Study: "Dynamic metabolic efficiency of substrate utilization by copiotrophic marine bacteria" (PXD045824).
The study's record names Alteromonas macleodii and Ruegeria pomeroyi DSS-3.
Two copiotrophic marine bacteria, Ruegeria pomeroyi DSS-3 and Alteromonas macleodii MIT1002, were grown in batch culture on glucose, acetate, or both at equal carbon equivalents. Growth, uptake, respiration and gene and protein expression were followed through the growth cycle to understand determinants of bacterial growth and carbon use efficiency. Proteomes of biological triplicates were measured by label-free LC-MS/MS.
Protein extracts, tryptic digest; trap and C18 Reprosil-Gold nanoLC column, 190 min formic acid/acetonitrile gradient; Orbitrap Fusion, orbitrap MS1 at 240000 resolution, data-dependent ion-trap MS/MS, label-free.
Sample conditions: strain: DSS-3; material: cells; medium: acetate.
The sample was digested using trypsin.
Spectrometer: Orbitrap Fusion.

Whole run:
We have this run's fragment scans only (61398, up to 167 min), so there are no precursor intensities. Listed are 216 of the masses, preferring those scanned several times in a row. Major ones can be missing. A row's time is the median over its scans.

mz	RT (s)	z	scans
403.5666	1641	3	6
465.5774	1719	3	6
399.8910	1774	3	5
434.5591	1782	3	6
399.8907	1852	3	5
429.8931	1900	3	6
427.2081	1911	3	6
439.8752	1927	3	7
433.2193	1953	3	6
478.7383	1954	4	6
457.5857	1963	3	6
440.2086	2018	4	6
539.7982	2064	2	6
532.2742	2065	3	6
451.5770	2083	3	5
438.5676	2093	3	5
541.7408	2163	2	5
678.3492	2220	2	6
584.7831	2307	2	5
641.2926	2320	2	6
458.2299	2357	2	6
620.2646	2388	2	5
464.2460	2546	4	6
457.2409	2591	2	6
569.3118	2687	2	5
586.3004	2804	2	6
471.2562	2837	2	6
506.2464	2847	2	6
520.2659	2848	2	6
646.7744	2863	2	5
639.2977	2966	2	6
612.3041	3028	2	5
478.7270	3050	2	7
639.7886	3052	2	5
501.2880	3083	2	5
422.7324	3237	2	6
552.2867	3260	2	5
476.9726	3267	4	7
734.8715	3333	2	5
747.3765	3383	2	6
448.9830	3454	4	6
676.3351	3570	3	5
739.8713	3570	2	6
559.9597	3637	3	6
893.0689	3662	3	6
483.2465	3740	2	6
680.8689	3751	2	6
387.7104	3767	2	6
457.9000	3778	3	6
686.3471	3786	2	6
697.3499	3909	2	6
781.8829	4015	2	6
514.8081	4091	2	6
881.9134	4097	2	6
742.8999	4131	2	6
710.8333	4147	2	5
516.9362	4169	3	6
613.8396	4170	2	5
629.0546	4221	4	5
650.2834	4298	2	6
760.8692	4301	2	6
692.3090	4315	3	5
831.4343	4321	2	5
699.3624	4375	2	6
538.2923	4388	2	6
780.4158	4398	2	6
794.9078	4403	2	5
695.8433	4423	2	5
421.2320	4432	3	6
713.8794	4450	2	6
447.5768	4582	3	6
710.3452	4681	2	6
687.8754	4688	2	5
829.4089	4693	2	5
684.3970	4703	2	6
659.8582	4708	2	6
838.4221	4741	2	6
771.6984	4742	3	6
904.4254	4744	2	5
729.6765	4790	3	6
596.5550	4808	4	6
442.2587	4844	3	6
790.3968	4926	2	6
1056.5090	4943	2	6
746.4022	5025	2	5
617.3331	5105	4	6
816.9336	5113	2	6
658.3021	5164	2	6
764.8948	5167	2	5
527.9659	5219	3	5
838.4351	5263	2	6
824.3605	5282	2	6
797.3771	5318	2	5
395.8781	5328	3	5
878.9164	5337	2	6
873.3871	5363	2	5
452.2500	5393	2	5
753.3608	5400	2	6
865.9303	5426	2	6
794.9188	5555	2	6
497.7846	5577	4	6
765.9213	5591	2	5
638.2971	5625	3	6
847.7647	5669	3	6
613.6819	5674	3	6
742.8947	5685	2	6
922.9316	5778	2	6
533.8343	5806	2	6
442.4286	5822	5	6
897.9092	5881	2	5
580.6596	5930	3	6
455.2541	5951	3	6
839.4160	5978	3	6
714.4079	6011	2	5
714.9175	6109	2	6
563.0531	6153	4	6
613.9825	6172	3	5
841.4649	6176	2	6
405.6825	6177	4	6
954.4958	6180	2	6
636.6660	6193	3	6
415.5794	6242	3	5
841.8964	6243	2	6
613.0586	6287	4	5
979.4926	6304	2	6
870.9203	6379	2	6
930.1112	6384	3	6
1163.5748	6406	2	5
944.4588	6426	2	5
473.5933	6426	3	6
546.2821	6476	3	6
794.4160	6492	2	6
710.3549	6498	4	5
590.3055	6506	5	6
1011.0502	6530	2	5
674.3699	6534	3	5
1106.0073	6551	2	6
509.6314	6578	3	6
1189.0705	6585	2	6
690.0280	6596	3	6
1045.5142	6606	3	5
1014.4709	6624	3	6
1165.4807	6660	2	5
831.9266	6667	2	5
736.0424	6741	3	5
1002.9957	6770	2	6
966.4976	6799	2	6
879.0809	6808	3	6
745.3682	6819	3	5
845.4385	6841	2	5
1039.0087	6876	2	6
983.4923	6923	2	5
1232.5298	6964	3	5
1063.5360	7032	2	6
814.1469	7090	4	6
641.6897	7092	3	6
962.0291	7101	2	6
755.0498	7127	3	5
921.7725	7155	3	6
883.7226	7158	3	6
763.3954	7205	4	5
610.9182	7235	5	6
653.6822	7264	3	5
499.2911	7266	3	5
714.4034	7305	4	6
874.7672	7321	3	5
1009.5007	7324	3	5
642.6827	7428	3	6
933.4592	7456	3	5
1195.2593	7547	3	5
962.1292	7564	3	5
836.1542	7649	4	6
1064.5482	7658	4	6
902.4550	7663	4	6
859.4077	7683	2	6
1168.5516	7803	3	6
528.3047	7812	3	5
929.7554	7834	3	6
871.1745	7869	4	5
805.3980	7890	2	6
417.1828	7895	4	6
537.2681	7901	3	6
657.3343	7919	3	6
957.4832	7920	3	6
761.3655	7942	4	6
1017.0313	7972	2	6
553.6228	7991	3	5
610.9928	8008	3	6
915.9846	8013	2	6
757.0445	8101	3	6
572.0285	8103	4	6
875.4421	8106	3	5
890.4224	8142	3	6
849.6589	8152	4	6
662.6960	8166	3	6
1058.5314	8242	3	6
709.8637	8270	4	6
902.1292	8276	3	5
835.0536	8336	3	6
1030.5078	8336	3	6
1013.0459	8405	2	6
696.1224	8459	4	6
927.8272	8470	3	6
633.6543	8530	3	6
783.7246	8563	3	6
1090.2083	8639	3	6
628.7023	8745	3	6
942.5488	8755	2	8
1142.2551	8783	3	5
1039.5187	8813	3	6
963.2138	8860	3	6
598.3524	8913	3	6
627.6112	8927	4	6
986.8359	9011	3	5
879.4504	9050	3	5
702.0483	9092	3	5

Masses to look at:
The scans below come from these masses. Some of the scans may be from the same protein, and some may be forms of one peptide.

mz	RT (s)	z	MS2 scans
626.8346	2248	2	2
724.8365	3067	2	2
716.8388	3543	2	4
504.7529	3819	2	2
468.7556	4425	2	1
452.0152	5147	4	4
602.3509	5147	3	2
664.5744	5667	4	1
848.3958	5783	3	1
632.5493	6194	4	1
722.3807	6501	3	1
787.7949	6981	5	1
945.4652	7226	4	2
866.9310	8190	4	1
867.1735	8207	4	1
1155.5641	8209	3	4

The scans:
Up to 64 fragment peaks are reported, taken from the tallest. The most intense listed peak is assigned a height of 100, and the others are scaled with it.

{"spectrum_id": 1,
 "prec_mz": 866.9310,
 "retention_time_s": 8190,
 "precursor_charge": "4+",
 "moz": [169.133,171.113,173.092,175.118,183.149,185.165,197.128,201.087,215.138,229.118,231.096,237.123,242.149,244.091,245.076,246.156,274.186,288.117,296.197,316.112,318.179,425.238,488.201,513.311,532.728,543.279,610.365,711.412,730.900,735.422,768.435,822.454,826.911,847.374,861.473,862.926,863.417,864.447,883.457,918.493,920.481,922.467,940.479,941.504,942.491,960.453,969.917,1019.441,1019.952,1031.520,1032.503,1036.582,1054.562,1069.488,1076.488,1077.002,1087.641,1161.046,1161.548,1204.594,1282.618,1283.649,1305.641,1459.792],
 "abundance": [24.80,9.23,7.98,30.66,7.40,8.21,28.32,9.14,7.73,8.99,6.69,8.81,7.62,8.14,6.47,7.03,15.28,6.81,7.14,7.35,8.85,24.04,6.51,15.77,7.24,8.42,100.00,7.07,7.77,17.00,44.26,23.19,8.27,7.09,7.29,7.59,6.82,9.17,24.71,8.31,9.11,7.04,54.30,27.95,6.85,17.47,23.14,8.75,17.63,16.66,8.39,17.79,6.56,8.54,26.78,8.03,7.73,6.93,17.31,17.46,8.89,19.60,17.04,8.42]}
Assigned peaks:
175.118 → y1
246.156 → y2
513.311 → y5
610.365 → y6
711.412 → y7
768.435 → y8
883.457 → y9
940.479 → y10
173.092 → b2
288.117 → b3
488.201 → b5
922.467 → y10-H2O
244.091 → internal DGA
296.197 → internal PVV
316.112 → internal ADE
318.179 → internal AFV
425.238 → internal PVVE
Rank 1: TADEAFTTSASAFVMPVVEIDGATLGDGTPGPIAR
Confidence in the match: fairly confident, 90%
Alternative assignments: -

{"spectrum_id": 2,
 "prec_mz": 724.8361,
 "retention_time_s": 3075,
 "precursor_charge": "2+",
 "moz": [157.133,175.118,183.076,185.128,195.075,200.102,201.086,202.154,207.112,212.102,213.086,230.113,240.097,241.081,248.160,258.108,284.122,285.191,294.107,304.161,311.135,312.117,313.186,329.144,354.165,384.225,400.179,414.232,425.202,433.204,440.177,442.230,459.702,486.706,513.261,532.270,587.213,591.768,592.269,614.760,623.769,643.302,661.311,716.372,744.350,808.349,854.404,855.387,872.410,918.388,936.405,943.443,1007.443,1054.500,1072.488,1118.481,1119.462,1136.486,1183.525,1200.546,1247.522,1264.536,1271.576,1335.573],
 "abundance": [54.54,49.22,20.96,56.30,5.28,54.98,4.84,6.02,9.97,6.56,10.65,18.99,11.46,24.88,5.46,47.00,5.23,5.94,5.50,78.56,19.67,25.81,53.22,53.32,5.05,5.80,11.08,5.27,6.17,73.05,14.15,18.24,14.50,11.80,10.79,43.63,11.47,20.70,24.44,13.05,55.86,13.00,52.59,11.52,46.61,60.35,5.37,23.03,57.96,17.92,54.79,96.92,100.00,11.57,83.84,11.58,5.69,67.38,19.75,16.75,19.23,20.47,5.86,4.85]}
Assigned peaks:
175.118 → y1
304.161 → y2
433.204 → y3
532.270 → y4
661.311 → y5
808.349 → y6
936.405 → y7
1007.443 → y8
1136.486 → y9
1264.536 → y10
1335.573 → y11
185.128 → b2
313.186 → b3
442.230 → b4
513.261 → b5
643.302 → y5-H2O
744.350 → y6-CH4SO
872.410 → y7-CH4SO
918.388 → y7-H2O
459.702 → y7-H2O++
943.443 → y8-CH4SO
1072.488 → y9-CH4SO
1118.481 → y9-H2O
1119.462 → y9-NH3
1200.546 → y10-CH4SO
1247.522 → y10-NH3
623.769 → y10-H2O++
1271.576 → y11-CH4SO
425.202 → b4-NH3
157.133 → a2
285.191 → a3
414.232 → a4
183.076 → internal EA-H2O
200.102 → internal AQ
201.086 → internal EA
230.113 → internal QE-CO
240.097 → internal QE-H2O
258.108 → internal QE
311.135 → internal AQE-H2O
329.144 → internal AQE
400.179 → internal AQEA
Rank 1: LAQEAQM[+15.9949]EVEER
Confidence in the match: confident, 99%
Alternative assignments: -

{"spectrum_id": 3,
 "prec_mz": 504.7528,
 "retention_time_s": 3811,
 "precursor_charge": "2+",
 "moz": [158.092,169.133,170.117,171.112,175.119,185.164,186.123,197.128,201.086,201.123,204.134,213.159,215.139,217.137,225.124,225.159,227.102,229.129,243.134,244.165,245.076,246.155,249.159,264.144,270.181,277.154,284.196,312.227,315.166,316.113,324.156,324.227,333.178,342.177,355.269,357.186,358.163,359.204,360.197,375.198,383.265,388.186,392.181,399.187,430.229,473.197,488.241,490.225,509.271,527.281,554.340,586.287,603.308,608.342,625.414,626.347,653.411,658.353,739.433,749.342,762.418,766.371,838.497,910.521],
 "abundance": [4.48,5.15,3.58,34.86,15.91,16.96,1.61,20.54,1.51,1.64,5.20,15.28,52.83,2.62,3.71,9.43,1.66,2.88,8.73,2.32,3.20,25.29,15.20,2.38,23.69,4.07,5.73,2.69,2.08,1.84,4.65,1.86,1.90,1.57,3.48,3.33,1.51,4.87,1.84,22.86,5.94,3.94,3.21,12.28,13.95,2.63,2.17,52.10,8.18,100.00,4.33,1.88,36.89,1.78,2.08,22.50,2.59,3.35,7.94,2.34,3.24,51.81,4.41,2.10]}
Assigned peaks:
175.119 → y1
246.155 → y2
375.198 → y3
490.225 → y4
603.308 → y5
766.371 → y6
243.134 → b2
158.092 → y1-NH3
229.129 → y2-NH3
357.186 → y3-H2O
473.197 → y4-NH3
586.287 → y5-NH3
749.342 → y6-NH3
225.124 → b2-H2O
388.186 → b3-H2O
215.139 → a2
201.086 → internal EA
245.076 → internal DE
249.159 → internal IY-CO
277.154 → internal IY
316.113 → internal DEA
392.181 → internal YLD
Rank 1: EIYLDEAR
Confidence in the match: leaning, 65%
Alternative assignments: EIYIDEAR (doubtful, 30%)
Mass alone cannot separate the I and L versions.
Probably mixed in: VAVIVPPEGK [z=2] - b2 171.112, y2 204.134, b3 270.181, y3 333.178, b4 383.265, y4 430.229, y5 527.281, y6 626.347, y7 739.433, y8 838.497

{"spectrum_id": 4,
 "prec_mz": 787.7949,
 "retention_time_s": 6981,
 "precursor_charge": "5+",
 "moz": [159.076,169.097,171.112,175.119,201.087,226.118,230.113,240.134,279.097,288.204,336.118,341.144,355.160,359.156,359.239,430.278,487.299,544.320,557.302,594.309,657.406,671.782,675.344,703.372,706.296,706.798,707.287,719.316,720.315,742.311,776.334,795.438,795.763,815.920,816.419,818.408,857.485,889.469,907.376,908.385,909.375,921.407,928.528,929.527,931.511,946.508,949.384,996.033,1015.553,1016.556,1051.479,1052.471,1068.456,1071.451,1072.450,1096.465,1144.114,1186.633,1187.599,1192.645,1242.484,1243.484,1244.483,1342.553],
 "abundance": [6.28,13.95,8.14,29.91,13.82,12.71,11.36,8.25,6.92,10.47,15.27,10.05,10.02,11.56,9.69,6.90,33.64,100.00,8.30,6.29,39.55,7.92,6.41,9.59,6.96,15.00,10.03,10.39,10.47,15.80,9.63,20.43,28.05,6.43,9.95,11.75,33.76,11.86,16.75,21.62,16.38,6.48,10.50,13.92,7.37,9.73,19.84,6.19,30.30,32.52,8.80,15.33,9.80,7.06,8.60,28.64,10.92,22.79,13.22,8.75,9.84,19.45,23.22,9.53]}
Assigned peaks:
175.119 → y1
703.372 → y6
818.408 → y7
815.920 → y15++
889.469 → y16++
1144.114 → y21++
1192.645 → y22++
795.438 → y22+++
949.384 → b9
1096.465 → b10
776.334 → b15++
908.385 → b18-NH3++
921.407 → a9
816.419 → y15++ M+1
Rank 1: GSDGDRDFVFPAADTPPSLVLFTQSKPSLADSPESKR
Confidence in the match: fairly confident, 90%
Alternative assignments: -

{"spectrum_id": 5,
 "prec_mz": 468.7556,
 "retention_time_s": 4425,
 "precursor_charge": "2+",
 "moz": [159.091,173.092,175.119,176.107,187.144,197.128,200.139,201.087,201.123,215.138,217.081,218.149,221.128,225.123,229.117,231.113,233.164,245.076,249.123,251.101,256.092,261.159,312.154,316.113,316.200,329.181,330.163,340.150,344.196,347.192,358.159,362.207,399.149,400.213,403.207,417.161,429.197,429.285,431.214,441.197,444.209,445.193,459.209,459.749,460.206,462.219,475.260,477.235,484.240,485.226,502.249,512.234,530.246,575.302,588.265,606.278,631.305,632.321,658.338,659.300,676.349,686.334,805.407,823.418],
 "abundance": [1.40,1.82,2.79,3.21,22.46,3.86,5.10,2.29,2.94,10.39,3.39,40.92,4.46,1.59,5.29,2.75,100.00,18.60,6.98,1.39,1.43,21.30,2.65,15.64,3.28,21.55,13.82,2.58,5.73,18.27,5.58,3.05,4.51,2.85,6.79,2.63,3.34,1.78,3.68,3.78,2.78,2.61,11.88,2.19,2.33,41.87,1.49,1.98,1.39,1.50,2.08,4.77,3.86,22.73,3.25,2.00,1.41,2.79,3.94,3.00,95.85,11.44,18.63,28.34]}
Assigned peaks:
218.149 → y2
347.192 → y3
462.219 → y4
575.302 → y5
676.349 → y6
823.418 → y7
261.159 → b2
362.207 → b3
200.139 → y2-H2O
201.123 → y2-NH3
329.181 → y3-H2O
330.163 → y3-NH3
444.209 → y4-H2O
445.193 → y4-NH3
658.338 → y6-H2O
805.407 → y7-H2O
403.207 → y7-H2O++
344.196 → b3-H2O
233.164 → a2
459.749 → precursor-H2O++
173.092 → internal EA-CO
187.144 → internal TI-CO
197.128 → internal TI-H2O
201.087 → internal EA
215.138 → internal TI
217.081 → internal DE-CO
221.128 → internal FT-CO
229.117 → internal ID
231.113 → internal FT-H2O
245.076 → internal DE
249.123 → internal FT
316.113 → internal DEA
340.150 → internal IDE-H2O
358.159 → internal IDE
429.197 → internal IDEA
459.209 → internal TIDE
477.235 → internal FTID
Rank 1: LFTIDEAK
Confidence in the match: confident, 99%
Alternative assignments: -

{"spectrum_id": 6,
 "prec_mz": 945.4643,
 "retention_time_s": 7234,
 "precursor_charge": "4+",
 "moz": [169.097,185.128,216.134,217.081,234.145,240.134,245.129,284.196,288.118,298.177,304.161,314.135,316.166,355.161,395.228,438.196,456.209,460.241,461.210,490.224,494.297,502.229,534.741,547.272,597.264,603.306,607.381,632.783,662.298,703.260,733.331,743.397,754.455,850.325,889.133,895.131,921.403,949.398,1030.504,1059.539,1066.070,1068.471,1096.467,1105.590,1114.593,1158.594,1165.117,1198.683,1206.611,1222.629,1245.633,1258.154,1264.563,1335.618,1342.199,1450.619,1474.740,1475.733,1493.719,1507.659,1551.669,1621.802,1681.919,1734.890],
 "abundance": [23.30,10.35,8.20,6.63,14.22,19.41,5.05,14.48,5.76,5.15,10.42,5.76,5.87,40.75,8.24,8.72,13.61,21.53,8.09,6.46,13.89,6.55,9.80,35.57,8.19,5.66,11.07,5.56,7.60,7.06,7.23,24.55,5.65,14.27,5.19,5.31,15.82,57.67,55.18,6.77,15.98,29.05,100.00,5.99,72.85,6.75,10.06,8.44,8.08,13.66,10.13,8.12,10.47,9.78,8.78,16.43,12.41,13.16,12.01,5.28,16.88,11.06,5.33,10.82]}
Compared with scan 4, this peptide measures about 156.11 Da lighter. Shared peaks include scan 4's b9 and b10. Moved by the same mass, divided by the ion's charge: that scan's y6 to 547.272 (y5 here), y7 to 662.298 (y6 here), y21++ to 1066.070 (y20++ here), y22++ to 1114.593 (y21++ here), y22+++ to 743.397 (y21+++ here).
Assigned peaks:
234.145 → y2
460.241 → y4
547.272 → y5
662.298 → y6
733.331 → y7
1030.504 → y10
1158.594 → y11
1245.633 → y12
1474.740 → y14
1621.802 → y15
1734.890 → y16
1066.070 → y20++
1114.593 → y21++
743.397 → y21+++
1165.117 → y22++
1222.629 → y23++
1258.154 → y24++
1342.199 → y26++
895.131 → y26+++
703.260 → b7
850.325 → b8
949.398 → b9
1096.467 → b10
597.264 → b11++
1264.563 → b12
632.783 → b12++
1450.619 → b14
1551.669 → b15
216.134 → y2-H2O
1105.590 → y21-H2O++
921.403 → a9
1068.471 → a10
169.097 → internal PA
185.128 → internal LA
217.081 → internal DT
240.134 → internal PAA
245.129 → internal FP
288.118 → internal ADT
298.177 → internal PSL
314.135 → internal DTP
316.166 → internal FPA
355.161 → internal PAAD
395.228 → internal PPSL
456.209 → internal PAADT
494.297 → internal PPSLV
607.381 → internal PPSLVL
1475.733 → y14 M+1
Rank 1: GSDGDRDFVFPAADTPPSLVLFTQSKPSLADSPESK
Confidence in the match: confident, 99%
Alternative assignments: -

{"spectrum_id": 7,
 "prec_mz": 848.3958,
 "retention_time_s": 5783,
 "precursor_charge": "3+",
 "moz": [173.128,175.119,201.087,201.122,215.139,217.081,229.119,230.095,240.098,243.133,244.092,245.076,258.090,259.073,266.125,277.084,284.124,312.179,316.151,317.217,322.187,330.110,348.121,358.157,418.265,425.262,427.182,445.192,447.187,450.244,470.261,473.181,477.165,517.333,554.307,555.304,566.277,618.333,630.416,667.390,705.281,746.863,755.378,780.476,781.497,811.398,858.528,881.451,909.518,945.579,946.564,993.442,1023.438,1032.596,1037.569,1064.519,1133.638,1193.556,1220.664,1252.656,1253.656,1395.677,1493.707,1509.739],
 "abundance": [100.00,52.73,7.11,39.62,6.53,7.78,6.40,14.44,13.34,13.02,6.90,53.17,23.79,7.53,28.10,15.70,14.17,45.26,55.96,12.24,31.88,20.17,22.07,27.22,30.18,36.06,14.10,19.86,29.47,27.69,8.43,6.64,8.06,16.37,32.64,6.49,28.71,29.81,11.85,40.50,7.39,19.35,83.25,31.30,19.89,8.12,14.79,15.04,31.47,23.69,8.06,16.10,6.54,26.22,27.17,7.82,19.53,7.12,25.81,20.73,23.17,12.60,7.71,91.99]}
Assigned peaks:
175.119 → y1
312.179 → y2
425.262 → y3
554.307 → y4
667.390 → y5
780.476 → y6
909.518 → y7
1037.569 → y8
1252.656 → y10
1509.739 → y12
755.378 → y12++
993.442 → y16++
201.122 → b2
316.151 → b3
445.192 → b4
618.333 → y10-NH3++
1395.677 → y11-NH3
746.863 → y12-NH3++
811.398 → y13-NH3++
427.182 → b4-H2O
173.128 → a2
201.087 → internal AE
215.139 → internal EL-CO
217.081 → internal DE-CO
229.119 → internal LD
230.095 → internal PC[+57.0215]-CO
243.133 → internal EL
245.076 → internal DE
258.090 → internal PC[+57.0215]
259.073 → internal EM[+15.9949]-H2O
277.084 → internal EM[+15.9949]
330.110 → internal EM[+15.9949]A-H2O
348.121 → internal EM[+15.9949]A
473.181 → internal PC[+57.0215]SQ
477.165 → internal EM[+15.9949]AE
1253.656 → y10 M+1
Rank 1: SLDELEM[+15.9949]AEPC[+57.0215]SQQELLEIHR
Confidence in the match: confident, 99%
Alternative assignments: -
Probably mixed in: AIHQPAPSFDEQSTSSDILVTGIK [z=3] - y3 317.217, b3 322.187, y4 418.265, b4 450.244, y5 517.333, y6 630.416, y8 858.528, y10 1032.596, b10 1064.519, y11 1133.638, b11 1193.556

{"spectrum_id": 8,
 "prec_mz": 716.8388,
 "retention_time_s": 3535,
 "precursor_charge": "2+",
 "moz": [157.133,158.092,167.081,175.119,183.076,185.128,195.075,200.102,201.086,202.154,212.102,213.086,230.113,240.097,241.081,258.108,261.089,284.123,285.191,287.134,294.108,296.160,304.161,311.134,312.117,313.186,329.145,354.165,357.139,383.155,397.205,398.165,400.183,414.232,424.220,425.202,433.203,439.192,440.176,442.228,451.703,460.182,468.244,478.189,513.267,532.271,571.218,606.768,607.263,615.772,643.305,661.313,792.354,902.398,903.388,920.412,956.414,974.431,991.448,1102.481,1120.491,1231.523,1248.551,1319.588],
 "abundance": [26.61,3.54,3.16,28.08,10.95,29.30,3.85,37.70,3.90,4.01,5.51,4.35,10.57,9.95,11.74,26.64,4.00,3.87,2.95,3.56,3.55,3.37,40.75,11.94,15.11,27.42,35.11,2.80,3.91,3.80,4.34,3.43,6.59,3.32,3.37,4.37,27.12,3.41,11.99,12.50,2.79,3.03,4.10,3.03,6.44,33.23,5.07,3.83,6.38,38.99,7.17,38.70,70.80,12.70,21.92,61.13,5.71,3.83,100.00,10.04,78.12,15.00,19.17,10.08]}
Relative to scan 2, this peptide measures about 15.99 Da lighter. Recurring here: that scan's b3, b4, b5, y1, y2, y3, y4 and y5. Moved by the same mass: that scan's y6 to 792.354, y7 to 920.412, y8 to 991.448, y9 to 1120.491, y10 to 1248.551.
Assigned peaks:
175.119 → y1
304.161 → y2
433.203 → y3
532.271 → y4
661.313 → y5
792.354 → y6
920.412 → y7
991.448 → y8
1120.491 → y9
1248.551 → y10
1319.588 → y11
185.128 → b2
313.186 → b3
442.228 → b4
513.267 → b5
158.092 → y1-NH3
287.134 → y2-NH3
643.305 → y5-H2O
902.398 → y7-H2O
903.388 → y7-NH3
451.703 → y7-H2O++
974.431 → y8-NH3
1102.481 → y9-H2O
1231.523 → y10-NH3
615.772 → y10-H2O++
296.160 → b3-NH3
424.220 → b4-H2O
425.202 → b4-NH3
157.133 → a2
285.191 → a3
414.232 → a4
183.076 → internal EA-H2O
200.102 → internal AQ
201.086 → internal EA
230.113 → internal QE-CO
240.097 → internal QE-H2O
258.108 → internal QE
261.089 → internal ME
311.134 → internal AQE-H2O
329.145 → internal AQE
400.183 → internal AQEA
460.182 → internal EAQM
Rank 1: LAQEAQMEVEER
Confidence in the match: confident, 99%
Alternative assignments: -

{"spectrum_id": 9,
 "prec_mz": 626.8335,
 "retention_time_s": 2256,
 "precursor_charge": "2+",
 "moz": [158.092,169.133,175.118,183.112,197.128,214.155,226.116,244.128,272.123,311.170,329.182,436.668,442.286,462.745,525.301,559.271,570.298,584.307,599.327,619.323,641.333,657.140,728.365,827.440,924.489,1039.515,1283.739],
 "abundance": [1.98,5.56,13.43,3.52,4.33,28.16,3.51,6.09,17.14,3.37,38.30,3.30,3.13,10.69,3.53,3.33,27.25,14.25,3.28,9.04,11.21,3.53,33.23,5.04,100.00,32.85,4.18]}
Assigned peaks:
924.489 → y8
462.745 → y8++
329.182 → b3
183.112 → b2-H2O
311.170 → b3-H2O
Rank 1: TVQLLYPSM[+15.9949]GK
Confidence in the match: tentative, 45%
Alternative assignments: -

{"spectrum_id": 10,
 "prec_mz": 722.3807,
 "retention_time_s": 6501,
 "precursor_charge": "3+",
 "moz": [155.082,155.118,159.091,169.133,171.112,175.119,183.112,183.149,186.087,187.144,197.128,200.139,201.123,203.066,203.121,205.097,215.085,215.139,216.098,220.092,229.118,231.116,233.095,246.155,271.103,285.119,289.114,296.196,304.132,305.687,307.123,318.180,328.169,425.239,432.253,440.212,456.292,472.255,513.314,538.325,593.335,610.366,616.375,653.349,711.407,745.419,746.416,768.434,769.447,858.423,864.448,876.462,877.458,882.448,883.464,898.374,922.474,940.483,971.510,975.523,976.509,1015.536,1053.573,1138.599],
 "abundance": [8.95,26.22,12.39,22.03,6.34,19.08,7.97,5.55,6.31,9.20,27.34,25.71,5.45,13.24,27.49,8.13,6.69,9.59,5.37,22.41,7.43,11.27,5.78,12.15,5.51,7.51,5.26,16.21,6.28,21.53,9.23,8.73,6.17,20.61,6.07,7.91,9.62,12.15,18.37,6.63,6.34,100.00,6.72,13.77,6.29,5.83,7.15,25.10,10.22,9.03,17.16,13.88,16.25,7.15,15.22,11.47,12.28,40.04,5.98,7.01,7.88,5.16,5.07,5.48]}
Against scan 1, the neutral mass is about 1299.57 Da lighter. The peaks in common include scan 1's y1, y2, y5, y6 and y7.
Assigned peaks:
175.119 → y1
246.155 → y2
456.292 → y4
513.314 → y5
610.366 → y6
305.687 → y6++
711.407 → y7
1053.573 → y11
231.116 → b2
328.169 → b3
768.434 → b7
883.464 → b8
940.483 → b9
593.335 → y6-NH3
922.474 → b9-H2O
203.121 → a2
296.196 → internal PVV
425.239 → internal PVVE
538.325 → internal PVVEI
653.349 → internal PVVEID
Rank 1: VMPVVEIDGATLGDGTPGPIAR
Confidence in the match: confident, 99%
Alternative assignments: -

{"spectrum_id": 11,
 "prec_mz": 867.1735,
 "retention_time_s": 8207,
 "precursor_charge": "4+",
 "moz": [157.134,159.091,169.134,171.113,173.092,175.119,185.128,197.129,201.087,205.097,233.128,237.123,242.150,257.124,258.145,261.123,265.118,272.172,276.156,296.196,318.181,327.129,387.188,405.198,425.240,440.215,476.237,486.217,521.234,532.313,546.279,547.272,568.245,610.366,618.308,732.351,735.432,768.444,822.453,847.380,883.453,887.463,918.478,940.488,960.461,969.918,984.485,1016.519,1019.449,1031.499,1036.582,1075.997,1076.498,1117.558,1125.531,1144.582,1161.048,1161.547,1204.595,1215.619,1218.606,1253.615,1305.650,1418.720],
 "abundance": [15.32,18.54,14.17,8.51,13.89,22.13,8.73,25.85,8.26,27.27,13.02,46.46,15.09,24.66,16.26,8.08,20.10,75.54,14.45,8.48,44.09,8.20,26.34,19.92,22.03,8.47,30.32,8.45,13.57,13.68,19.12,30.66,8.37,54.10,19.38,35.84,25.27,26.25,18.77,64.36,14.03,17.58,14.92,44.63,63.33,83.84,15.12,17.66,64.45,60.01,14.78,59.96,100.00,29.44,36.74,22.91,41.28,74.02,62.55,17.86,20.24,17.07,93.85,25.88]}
Assigned peaks:
175.119 → y1
610.366 → y6
768.444 → y8
883.453 → y9
940.488 → y10
173.092 → b2
1305.650 → y27-H2O++
Rank 1: TADEAFTTSASAFVMPVVEIDGATLGDGTPGPIAR picked at isotope +1
Confidence in the match: tentative, 60%
Alternative assignments: -

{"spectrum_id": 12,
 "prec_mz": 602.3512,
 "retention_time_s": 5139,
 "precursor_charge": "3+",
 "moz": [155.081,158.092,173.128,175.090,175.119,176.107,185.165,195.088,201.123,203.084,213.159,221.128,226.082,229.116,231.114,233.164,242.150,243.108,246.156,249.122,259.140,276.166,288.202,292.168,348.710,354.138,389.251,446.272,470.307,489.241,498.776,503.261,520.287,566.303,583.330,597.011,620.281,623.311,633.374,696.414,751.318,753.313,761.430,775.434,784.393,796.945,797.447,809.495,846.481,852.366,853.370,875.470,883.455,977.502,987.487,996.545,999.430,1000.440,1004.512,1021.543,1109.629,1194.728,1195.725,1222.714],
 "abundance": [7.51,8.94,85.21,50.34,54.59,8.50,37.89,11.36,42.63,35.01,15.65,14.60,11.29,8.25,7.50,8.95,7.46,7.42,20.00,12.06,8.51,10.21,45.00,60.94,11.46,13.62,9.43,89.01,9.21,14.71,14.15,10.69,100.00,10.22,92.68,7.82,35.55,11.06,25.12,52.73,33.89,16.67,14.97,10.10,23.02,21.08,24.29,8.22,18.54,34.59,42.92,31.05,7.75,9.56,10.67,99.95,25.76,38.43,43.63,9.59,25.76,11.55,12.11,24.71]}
Assigned peaks:
175.119 → y1
276.166 → y2
389.251 → y3
446.272 → y4
583.330 → y5
292.168 → y5++
696.414 → y6
348.710 → y6++
809.495 → y7
796.945 → y14++
846.481 → y15++
213.159 → b2
470.307 → b4
996.545 → b9
498.776 → b9++
1109.629 → b10
1222.714 → b11
158.092 → y1-NH3
259.140 → y2-NH3
566.303 → y5-NH3
1021.543 → y9-NH3
185.165 → a2
173.128 → internal VT-CO
195.088 → internal HG
201.123 → internal VT
229.116 → internal DI
797.447 → y14++ M+1
Rank 1: IVTRPLSNDILHGITR
Confidence in the match: confident, 99%
Alternative assignments: -

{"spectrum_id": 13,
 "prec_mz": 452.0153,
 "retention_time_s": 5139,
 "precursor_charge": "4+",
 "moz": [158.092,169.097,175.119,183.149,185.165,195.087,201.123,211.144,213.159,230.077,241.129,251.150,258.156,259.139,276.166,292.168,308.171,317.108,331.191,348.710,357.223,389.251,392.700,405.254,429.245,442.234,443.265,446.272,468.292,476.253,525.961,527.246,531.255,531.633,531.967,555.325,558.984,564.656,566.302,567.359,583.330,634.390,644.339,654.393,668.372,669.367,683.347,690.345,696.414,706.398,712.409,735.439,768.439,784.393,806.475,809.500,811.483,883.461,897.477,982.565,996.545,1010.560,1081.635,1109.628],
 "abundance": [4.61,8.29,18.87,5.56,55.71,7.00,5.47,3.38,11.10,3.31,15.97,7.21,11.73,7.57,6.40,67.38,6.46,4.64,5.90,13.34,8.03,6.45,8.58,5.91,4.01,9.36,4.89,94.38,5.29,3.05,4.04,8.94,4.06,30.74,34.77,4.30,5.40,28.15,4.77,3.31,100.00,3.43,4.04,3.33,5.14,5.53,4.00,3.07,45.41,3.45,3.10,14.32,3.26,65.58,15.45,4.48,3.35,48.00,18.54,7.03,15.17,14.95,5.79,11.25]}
Same neutral mass as scan 12, in a different charge state and at about the same time. Shared peaks include that scan's y2, y3, y4, y5, y5++, y6, y6++ and y7.
Assigned peaks:
175.119 → y1
276.166 → y2
389.251 → y3
446.272 → y4
583.330 → y5
292.168 → y5++
696.414 → y6
348.710 → y6++
809.500 → y7
405.254 → y7++
668.372 → y12++
531.633 → y14+++
564.656 → y15+++
213.159 → b2
567.359 → b5
996.545 → b9
1109.628 → b10
158.092 → y1-NH3
258.156 → y2-H2O
259.139 → y2-NH3
429.245 → y4-NH3
566.302 → y5-NH3
185.165 → a2
1081.635 → a10
183.149 → internal PL-CO
195.087 → internal HG
201.123 → internal VT
211.144 → internal PL
230.077 → internal ND
251.150 → internal LH
308.171 → internal LHG
317.108 → internal SND
357.223 → internal VTR
468.292 → internal TRPL
527.246 → internal PLSND
531.967 → y14+++ M+1
Rank 1: IVTRPLSNDILHGITR
Confidence in the match: confident, 99%
Alternative assignments: -

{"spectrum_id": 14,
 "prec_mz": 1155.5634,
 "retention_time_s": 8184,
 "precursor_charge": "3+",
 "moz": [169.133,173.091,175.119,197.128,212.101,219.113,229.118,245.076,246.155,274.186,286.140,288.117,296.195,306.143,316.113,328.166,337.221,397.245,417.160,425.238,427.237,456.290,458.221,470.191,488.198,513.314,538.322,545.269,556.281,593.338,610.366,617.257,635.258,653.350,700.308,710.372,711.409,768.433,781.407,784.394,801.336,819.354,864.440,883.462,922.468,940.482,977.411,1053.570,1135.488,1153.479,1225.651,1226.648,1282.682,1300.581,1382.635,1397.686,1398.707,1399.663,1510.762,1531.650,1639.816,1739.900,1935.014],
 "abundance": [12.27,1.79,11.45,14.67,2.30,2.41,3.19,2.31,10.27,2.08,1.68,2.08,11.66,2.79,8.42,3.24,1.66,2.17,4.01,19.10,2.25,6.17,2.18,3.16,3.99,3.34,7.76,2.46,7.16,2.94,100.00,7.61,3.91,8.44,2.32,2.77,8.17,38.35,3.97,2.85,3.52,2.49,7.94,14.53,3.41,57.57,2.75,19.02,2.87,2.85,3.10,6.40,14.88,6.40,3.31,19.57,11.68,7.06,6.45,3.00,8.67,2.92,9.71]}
The same neutral mass as scan 1, in a different charge state and at about the same time. Shared peaks include that scan's y1, y2, y5, y6, y7, y8, y9 and y10.
Assigned peaks:
175.119 → y1
246.155 → y2
456.290 → y4
513.314 → y5
610.366 → y6
711.409 → y7
768.433 → y8
883.462 → y9
940.482 → y10
1053.570 → y11
1225.651 → y13
1282.682 → y14
1397.686 → y15
1510.762 → y16
1639.816 → y17
1935.014 → y20
173.091 → b2
288.117 → b3
417.160 → b4
488.198 → b5
635.258 → b6
1153.479 → b12
1300.581 → b13
1399.663 → b14
593.338 → y6-NH3
922.468 → y10-H2O
1226.648 → y25-H2O++
470.191 → b5-H2O
617.257 → b6-H2O
819.354 → b8-H2O
977.411 → b10-H2O
1135.488 → b12-H2O
169.133 → internal PV-CO
197.128 → internal PV
219.113 → internal AF
229.118 → internal VE
245.076 → internal DE
286.140 → internal IDG
296.195 → internal PVV
306.143 → internal SAF
316.113 → internal ADE
328.166 → internal VMP
425.238 → internal PVVE
427.237 → internal VMPV
538.322 → internal PVVEI
653.350 → internal PVVEID
Rank 1: TADEAFTTSASAFVMPVVEIDGATLGDGTPGPIAR
Confidence in the match: confident, 99%
Alternative assignments: -

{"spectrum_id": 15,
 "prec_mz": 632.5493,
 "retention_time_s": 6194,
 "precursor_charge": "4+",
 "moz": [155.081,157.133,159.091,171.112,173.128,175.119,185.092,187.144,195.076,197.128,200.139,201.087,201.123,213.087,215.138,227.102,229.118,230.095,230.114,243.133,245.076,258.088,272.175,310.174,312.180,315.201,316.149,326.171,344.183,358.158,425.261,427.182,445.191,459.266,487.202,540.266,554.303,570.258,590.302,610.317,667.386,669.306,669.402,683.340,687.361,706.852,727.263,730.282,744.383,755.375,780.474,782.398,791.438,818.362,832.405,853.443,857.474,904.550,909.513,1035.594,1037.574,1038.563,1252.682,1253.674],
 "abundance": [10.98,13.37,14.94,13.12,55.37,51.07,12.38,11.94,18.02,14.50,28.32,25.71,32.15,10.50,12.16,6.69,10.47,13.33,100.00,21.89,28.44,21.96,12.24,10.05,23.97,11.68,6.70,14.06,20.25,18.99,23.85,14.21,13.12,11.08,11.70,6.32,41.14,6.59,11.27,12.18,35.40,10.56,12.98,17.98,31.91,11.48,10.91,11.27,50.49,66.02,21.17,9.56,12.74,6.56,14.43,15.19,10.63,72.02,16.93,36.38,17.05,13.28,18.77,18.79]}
Compared with scan 7, this peptide measures about 16.00 Da lighter. Recurring here: that scan's y2, y3, y4, y5, y6, y7, y8 and y12++.
Assigned peaks:
175.119 → y1
312.180 → y2
425.261 → y3
554.303 → y4
667.386 → y5
780.474 → y6
909.513 → y7
1037.574 → y8
706.852 → y11++
755.375 → y12++
201.123 → b2
316.149 → b3
445.191 → b4
818.362 → b7
427.182 → b4-H2O
540.266 → b5-H2O
669.306 → b6-H2O
173.128 → a2
358.158 → internal LDE
487.202 → internal DELE
730.282 → internal PC[+57.0215]SQQE
Rank 1: SLDELEMAEPC[+57.0215]SQQELLEIHR
Confidence in the match: confident, 99%
Alternative assignments: -
Probably mixed in: LGNPLDPETTIGPMANVR [z=3] - b2 171.112, y4 459.266, b6 610.317, y6 687.361, y7 744.383

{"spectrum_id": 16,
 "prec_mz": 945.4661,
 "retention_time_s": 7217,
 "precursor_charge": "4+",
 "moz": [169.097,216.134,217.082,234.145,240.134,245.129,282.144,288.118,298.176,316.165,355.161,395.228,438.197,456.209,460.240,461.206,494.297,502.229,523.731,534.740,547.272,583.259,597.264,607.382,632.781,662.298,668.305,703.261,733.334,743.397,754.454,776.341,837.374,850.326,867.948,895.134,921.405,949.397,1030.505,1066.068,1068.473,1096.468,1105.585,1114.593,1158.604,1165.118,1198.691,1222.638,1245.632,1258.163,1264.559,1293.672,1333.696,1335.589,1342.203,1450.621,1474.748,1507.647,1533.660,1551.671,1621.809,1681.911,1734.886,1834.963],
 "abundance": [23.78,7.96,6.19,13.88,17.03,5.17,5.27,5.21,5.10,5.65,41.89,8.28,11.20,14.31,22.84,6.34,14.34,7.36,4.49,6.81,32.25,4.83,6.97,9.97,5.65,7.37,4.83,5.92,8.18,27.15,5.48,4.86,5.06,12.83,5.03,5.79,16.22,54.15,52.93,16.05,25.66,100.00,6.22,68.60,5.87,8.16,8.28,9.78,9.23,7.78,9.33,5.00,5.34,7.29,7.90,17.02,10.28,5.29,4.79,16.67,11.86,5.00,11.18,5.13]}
Same precursor as scan 6 and at about the same time. Shared peaks include scan 6's y20++, y21++, y21+++, y22++, y23++, y24++, y26++ and y26+++.
Assigned peaks:
234.145 → y2
460.240 → y4
547.272 → y5
662.298 → y6
733.334 → y7
1030.505 → y10
1158.604 → y11
1245.632 → y12
1474.748 → y14
1621.809 → y15
1734.886 → y16
867.948 → y16++
1066.068 → y20++
1114.593 → y21++
743.397 → y21+++
1165.118 → y22++
1222.638 → y23++
1258.163 → y24++
1293.672 → y25++
1342.203 → y26++
895.134 → y26+++
703.261 → b7
850.326 → b8
949.397 → b9
1096.468 → b10
597.264 → b11++
1264.559 → b12
632.781 → b12++
1335.589 → b13
668.305 → b13++
1450.621 → b14
1551.671 → b15
776.341 → b15++
216.134 → y2-H2O
1105.585 → y21-H2O++
1333.696 → y26-NH3++
1533.660 → b15-H2O
921.405 → a9
1068.473 → a10
169.097 → internal PA
217.082 → internal DT
240.134 → internal PAA
245.129 → internal FP
282.144 → internal PPS
288.118 → internal ADT
298.176 → internal PSL
316.165 → internal FPA
355.161 → internal PAAD
395.228 → internal PPSL
456.209 → internal PAADT
494.297 → internal PPSLV
607.382 → internal PPSLVL
Rank 1: GSDGDRDFVFPAADTPPSLVLFTQSKPSLADSPESK
Confidence in the match: confident, 99%
Alternative assignments: -

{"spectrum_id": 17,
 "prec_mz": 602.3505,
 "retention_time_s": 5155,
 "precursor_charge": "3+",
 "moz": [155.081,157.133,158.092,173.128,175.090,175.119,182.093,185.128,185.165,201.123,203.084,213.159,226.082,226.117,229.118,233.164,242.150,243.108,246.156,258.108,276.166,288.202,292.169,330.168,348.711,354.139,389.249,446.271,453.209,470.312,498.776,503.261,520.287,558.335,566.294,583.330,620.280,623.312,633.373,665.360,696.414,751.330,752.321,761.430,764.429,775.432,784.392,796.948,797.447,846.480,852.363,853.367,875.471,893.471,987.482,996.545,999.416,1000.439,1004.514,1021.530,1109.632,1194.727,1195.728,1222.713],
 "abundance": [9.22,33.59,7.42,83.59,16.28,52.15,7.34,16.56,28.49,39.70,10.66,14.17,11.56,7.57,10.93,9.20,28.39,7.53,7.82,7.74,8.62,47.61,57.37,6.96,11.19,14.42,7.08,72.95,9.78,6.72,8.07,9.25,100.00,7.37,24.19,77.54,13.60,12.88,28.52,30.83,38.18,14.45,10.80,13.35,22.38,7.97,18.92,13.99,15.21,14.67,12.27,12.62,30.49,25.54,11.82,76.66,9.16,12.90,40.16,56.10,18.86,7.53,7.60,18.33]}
The same precursor as scan 12 and at about the same time. The peaks in common include that scan's y3, y4, y5, y5++, y6, y6++, y14++ and y15++.
Assigned peaks:
175.119 → y1
276.166 → y2
389.249 → y3
446.271 → y4
583.330 → y5
292.169 → y5++
696.414 → y6
348.711 → y6++
796.948 → y14++
846.480 → y15++
213.159 → b2
470.312 → b4
996.545 → b9
498.776 → b9++
1109.632 → b10
1222.713 → b11
158.092 → y1-NH3
185.165 → a2
173.128 → internal VT-CO
201.123 → internal VT
229.118 → internal DI
797.447 → y14++ M+1
Rank 1: IVTRPLSNDILHGITR
Confidence in the match: confident, 99%
Alternative assignments: -
Probably mixed in: ALGAEVVLYDR [z=2] - b2 185.128, b3 242.150, y3 453.209, y4 566.294, y5 665.360, y6 764.429, y7 893.471, y9 1021.530

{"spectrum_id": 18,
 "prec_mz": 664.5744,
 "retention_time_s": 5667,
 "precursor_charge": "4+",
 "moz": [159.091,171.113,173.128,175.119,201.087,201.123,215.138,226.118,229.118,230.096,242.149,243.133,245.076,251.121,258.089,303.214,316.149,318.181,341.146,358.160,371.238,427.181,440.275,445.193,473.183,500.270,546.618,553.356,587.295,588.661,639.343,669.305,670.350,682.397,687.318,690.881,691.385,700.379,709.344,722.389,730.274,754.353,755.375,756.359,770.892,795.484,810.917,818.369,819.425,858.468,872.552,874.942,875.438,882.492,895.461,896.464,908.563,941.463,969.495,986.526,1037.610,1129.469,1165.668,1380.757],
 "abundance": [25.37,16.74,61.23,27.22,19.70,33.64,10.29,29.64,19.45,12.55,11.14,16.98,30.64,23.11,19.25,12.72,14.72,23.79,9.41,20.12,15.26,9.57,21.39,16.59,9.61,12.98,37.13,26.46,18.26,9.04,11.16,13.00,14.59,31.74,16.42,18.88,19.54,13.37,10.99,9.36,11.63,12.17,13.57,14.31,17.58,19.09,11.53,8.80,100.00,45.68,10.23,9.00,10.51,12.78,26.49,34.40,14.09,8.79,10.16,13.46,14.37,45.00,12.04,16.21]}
Relative to scan 15, this peptide measures about 128.10 Da heavier. The peaks in common include scan 15's b2, b3 and b4. Shifted by that mass: that scan's y1 to 303.214 (y2 here), y2 to 440.275 (y3 here), y3 to 553.356 (y4 here), y4 to 682.397 (y5 here), y5 to 795.484 (y6 here).
Assigned peaks:
303.214 → y2
440.275 → y3
553.356 → y4
682.397 → y5
795.484 → y6
908.563 → y7
1037.610 → y8
1165.668 → y9
1380.757 → y11
690.881 → y11++
770.892 → y12++
819.425 → y13++
546.618 → y13+++
201.123 → b2
316.149 → b3
445.193 → b4
687.318 → b6
810.917 → y13-NH3++
874.942 → y14-H2O++
875.438 → y14-NH3++
427.181 → b4-H2O
669.305 → b6-H2O
173.128 → a2
201.087 → internal AE
215.138 → internal EL-CO
229.118 → internal LD
230.096 → internal PC[+57.0215]-CO
243.133 → internal EL
245.076 → internal DE
258.089 → internal PC[+57.0215]
358.160 → internal LDE
473.183 → internal PC[+57.0215]SQ
691.385 → y11++ M+1
Rank 1: SLDELEMAEPC[+57.0215]SQQELLEIHRK
Confidence in the match: confident, 99%
Alternative assignments: -

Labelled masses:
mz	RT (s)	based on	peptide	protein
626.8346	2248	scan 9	TVQLLYPSM[+15.9949]GK (only a guess)	Probable branched-chain-amino-acid aminotransferase (Q5LMF9), if the peptide is right
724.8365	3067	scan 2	LAQEAQM[+15.9949]EVEER	Probable branched-chain-amino-acid aminotransferase (Q5LMF9)
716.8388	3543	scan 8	LAQEAQMEVEER	Probable branched-chain-amino-acid aminotransferase (Q5LMF9)
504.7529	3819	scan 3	EIYLDEAR (I or L uncertain)	Probable branched-chain-amino-acid aminotransferase (Q5LMF9)
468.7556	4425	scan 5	LFTIDEAK	Probable branched-chain-amino-acid aminotransferase (Q5LMF9)
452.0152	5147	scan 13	IVTRPLSNDILHGITR	Probable branched-chain-amino-acid aminotransferase (Q5LMF9)
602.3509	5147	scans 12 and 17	IVTRPLSNDILHGITR	Probable branched-chain-amino-acid aminotransferase (Q5LMF9)
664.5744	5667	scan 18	SLDELEMAEPC[+57.0215]SQQELLEIHRK	Probable branched-chain-amino-acid aminotransferase (Q5LMF9)
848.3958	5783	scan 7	SLDELEM[+15.9949]AEPC[+57.0215]SQQELLEIHR	Probable branched-chain-amino-acid aminotransferase (Q5LMF9)
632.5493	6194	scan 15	SLDELEMAEPC[+57.0215]SQQELLEIHR	Probable branched-chain-amino-acid aminotransferase (Q5LMF9)
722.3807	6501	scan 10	VMPVVEIDGATLGDGTPGPIAR	Probable branched-chain-amino-acid aminotransferase (Q5LMF9)
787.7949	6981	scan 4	GSDGDRDFVFPAADTPPSLVLFTQSKPSLADSPESKR	Probable branched-chain-amino-acid aminotransferase (Q5LMF9)
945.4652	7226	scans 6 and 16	GSDGDRDFVFPAADTPPSLVLFTQSKPSLADSPESK	Probable branched-chain-amino-acid aminotransferase (Q5LMF9)
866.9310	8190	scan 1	TADEAFTTSASAFVMPVVEIDGATLGDGTPGPIAR	Probable branched-chain-amino-acid aminotransferase (Q5LMF9)
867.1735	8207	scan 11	TADEAFTTSASAFVMPVVEIDGATLGDGTPGPIAR picked at isotope +1 (uncertain)	Probable branched-chain-amino-acid aminotransferase (Q5LMF9), if the peptide is right
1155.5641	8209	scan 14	TADEAFTTSASAFVMPVVEIDGATLGDGTPGPIAR	Probable branched-chain-amino-acid aminotransferase (Q5LMF9)

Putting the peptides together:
- Scans 1, 2, 3, 4, 5, 6, 7, 8, 10, 12, 13, 14, 15, 16, 17 and 18: 10 peptides of Probable branched-chain-amino-acid aminotransferase (SPO3604, Q5LMF9). These scans cover residues 56-77, 96-132, 196-211, 217-271 and 275-282 of its 286 residues. Scans 9 and 11 may belong here too.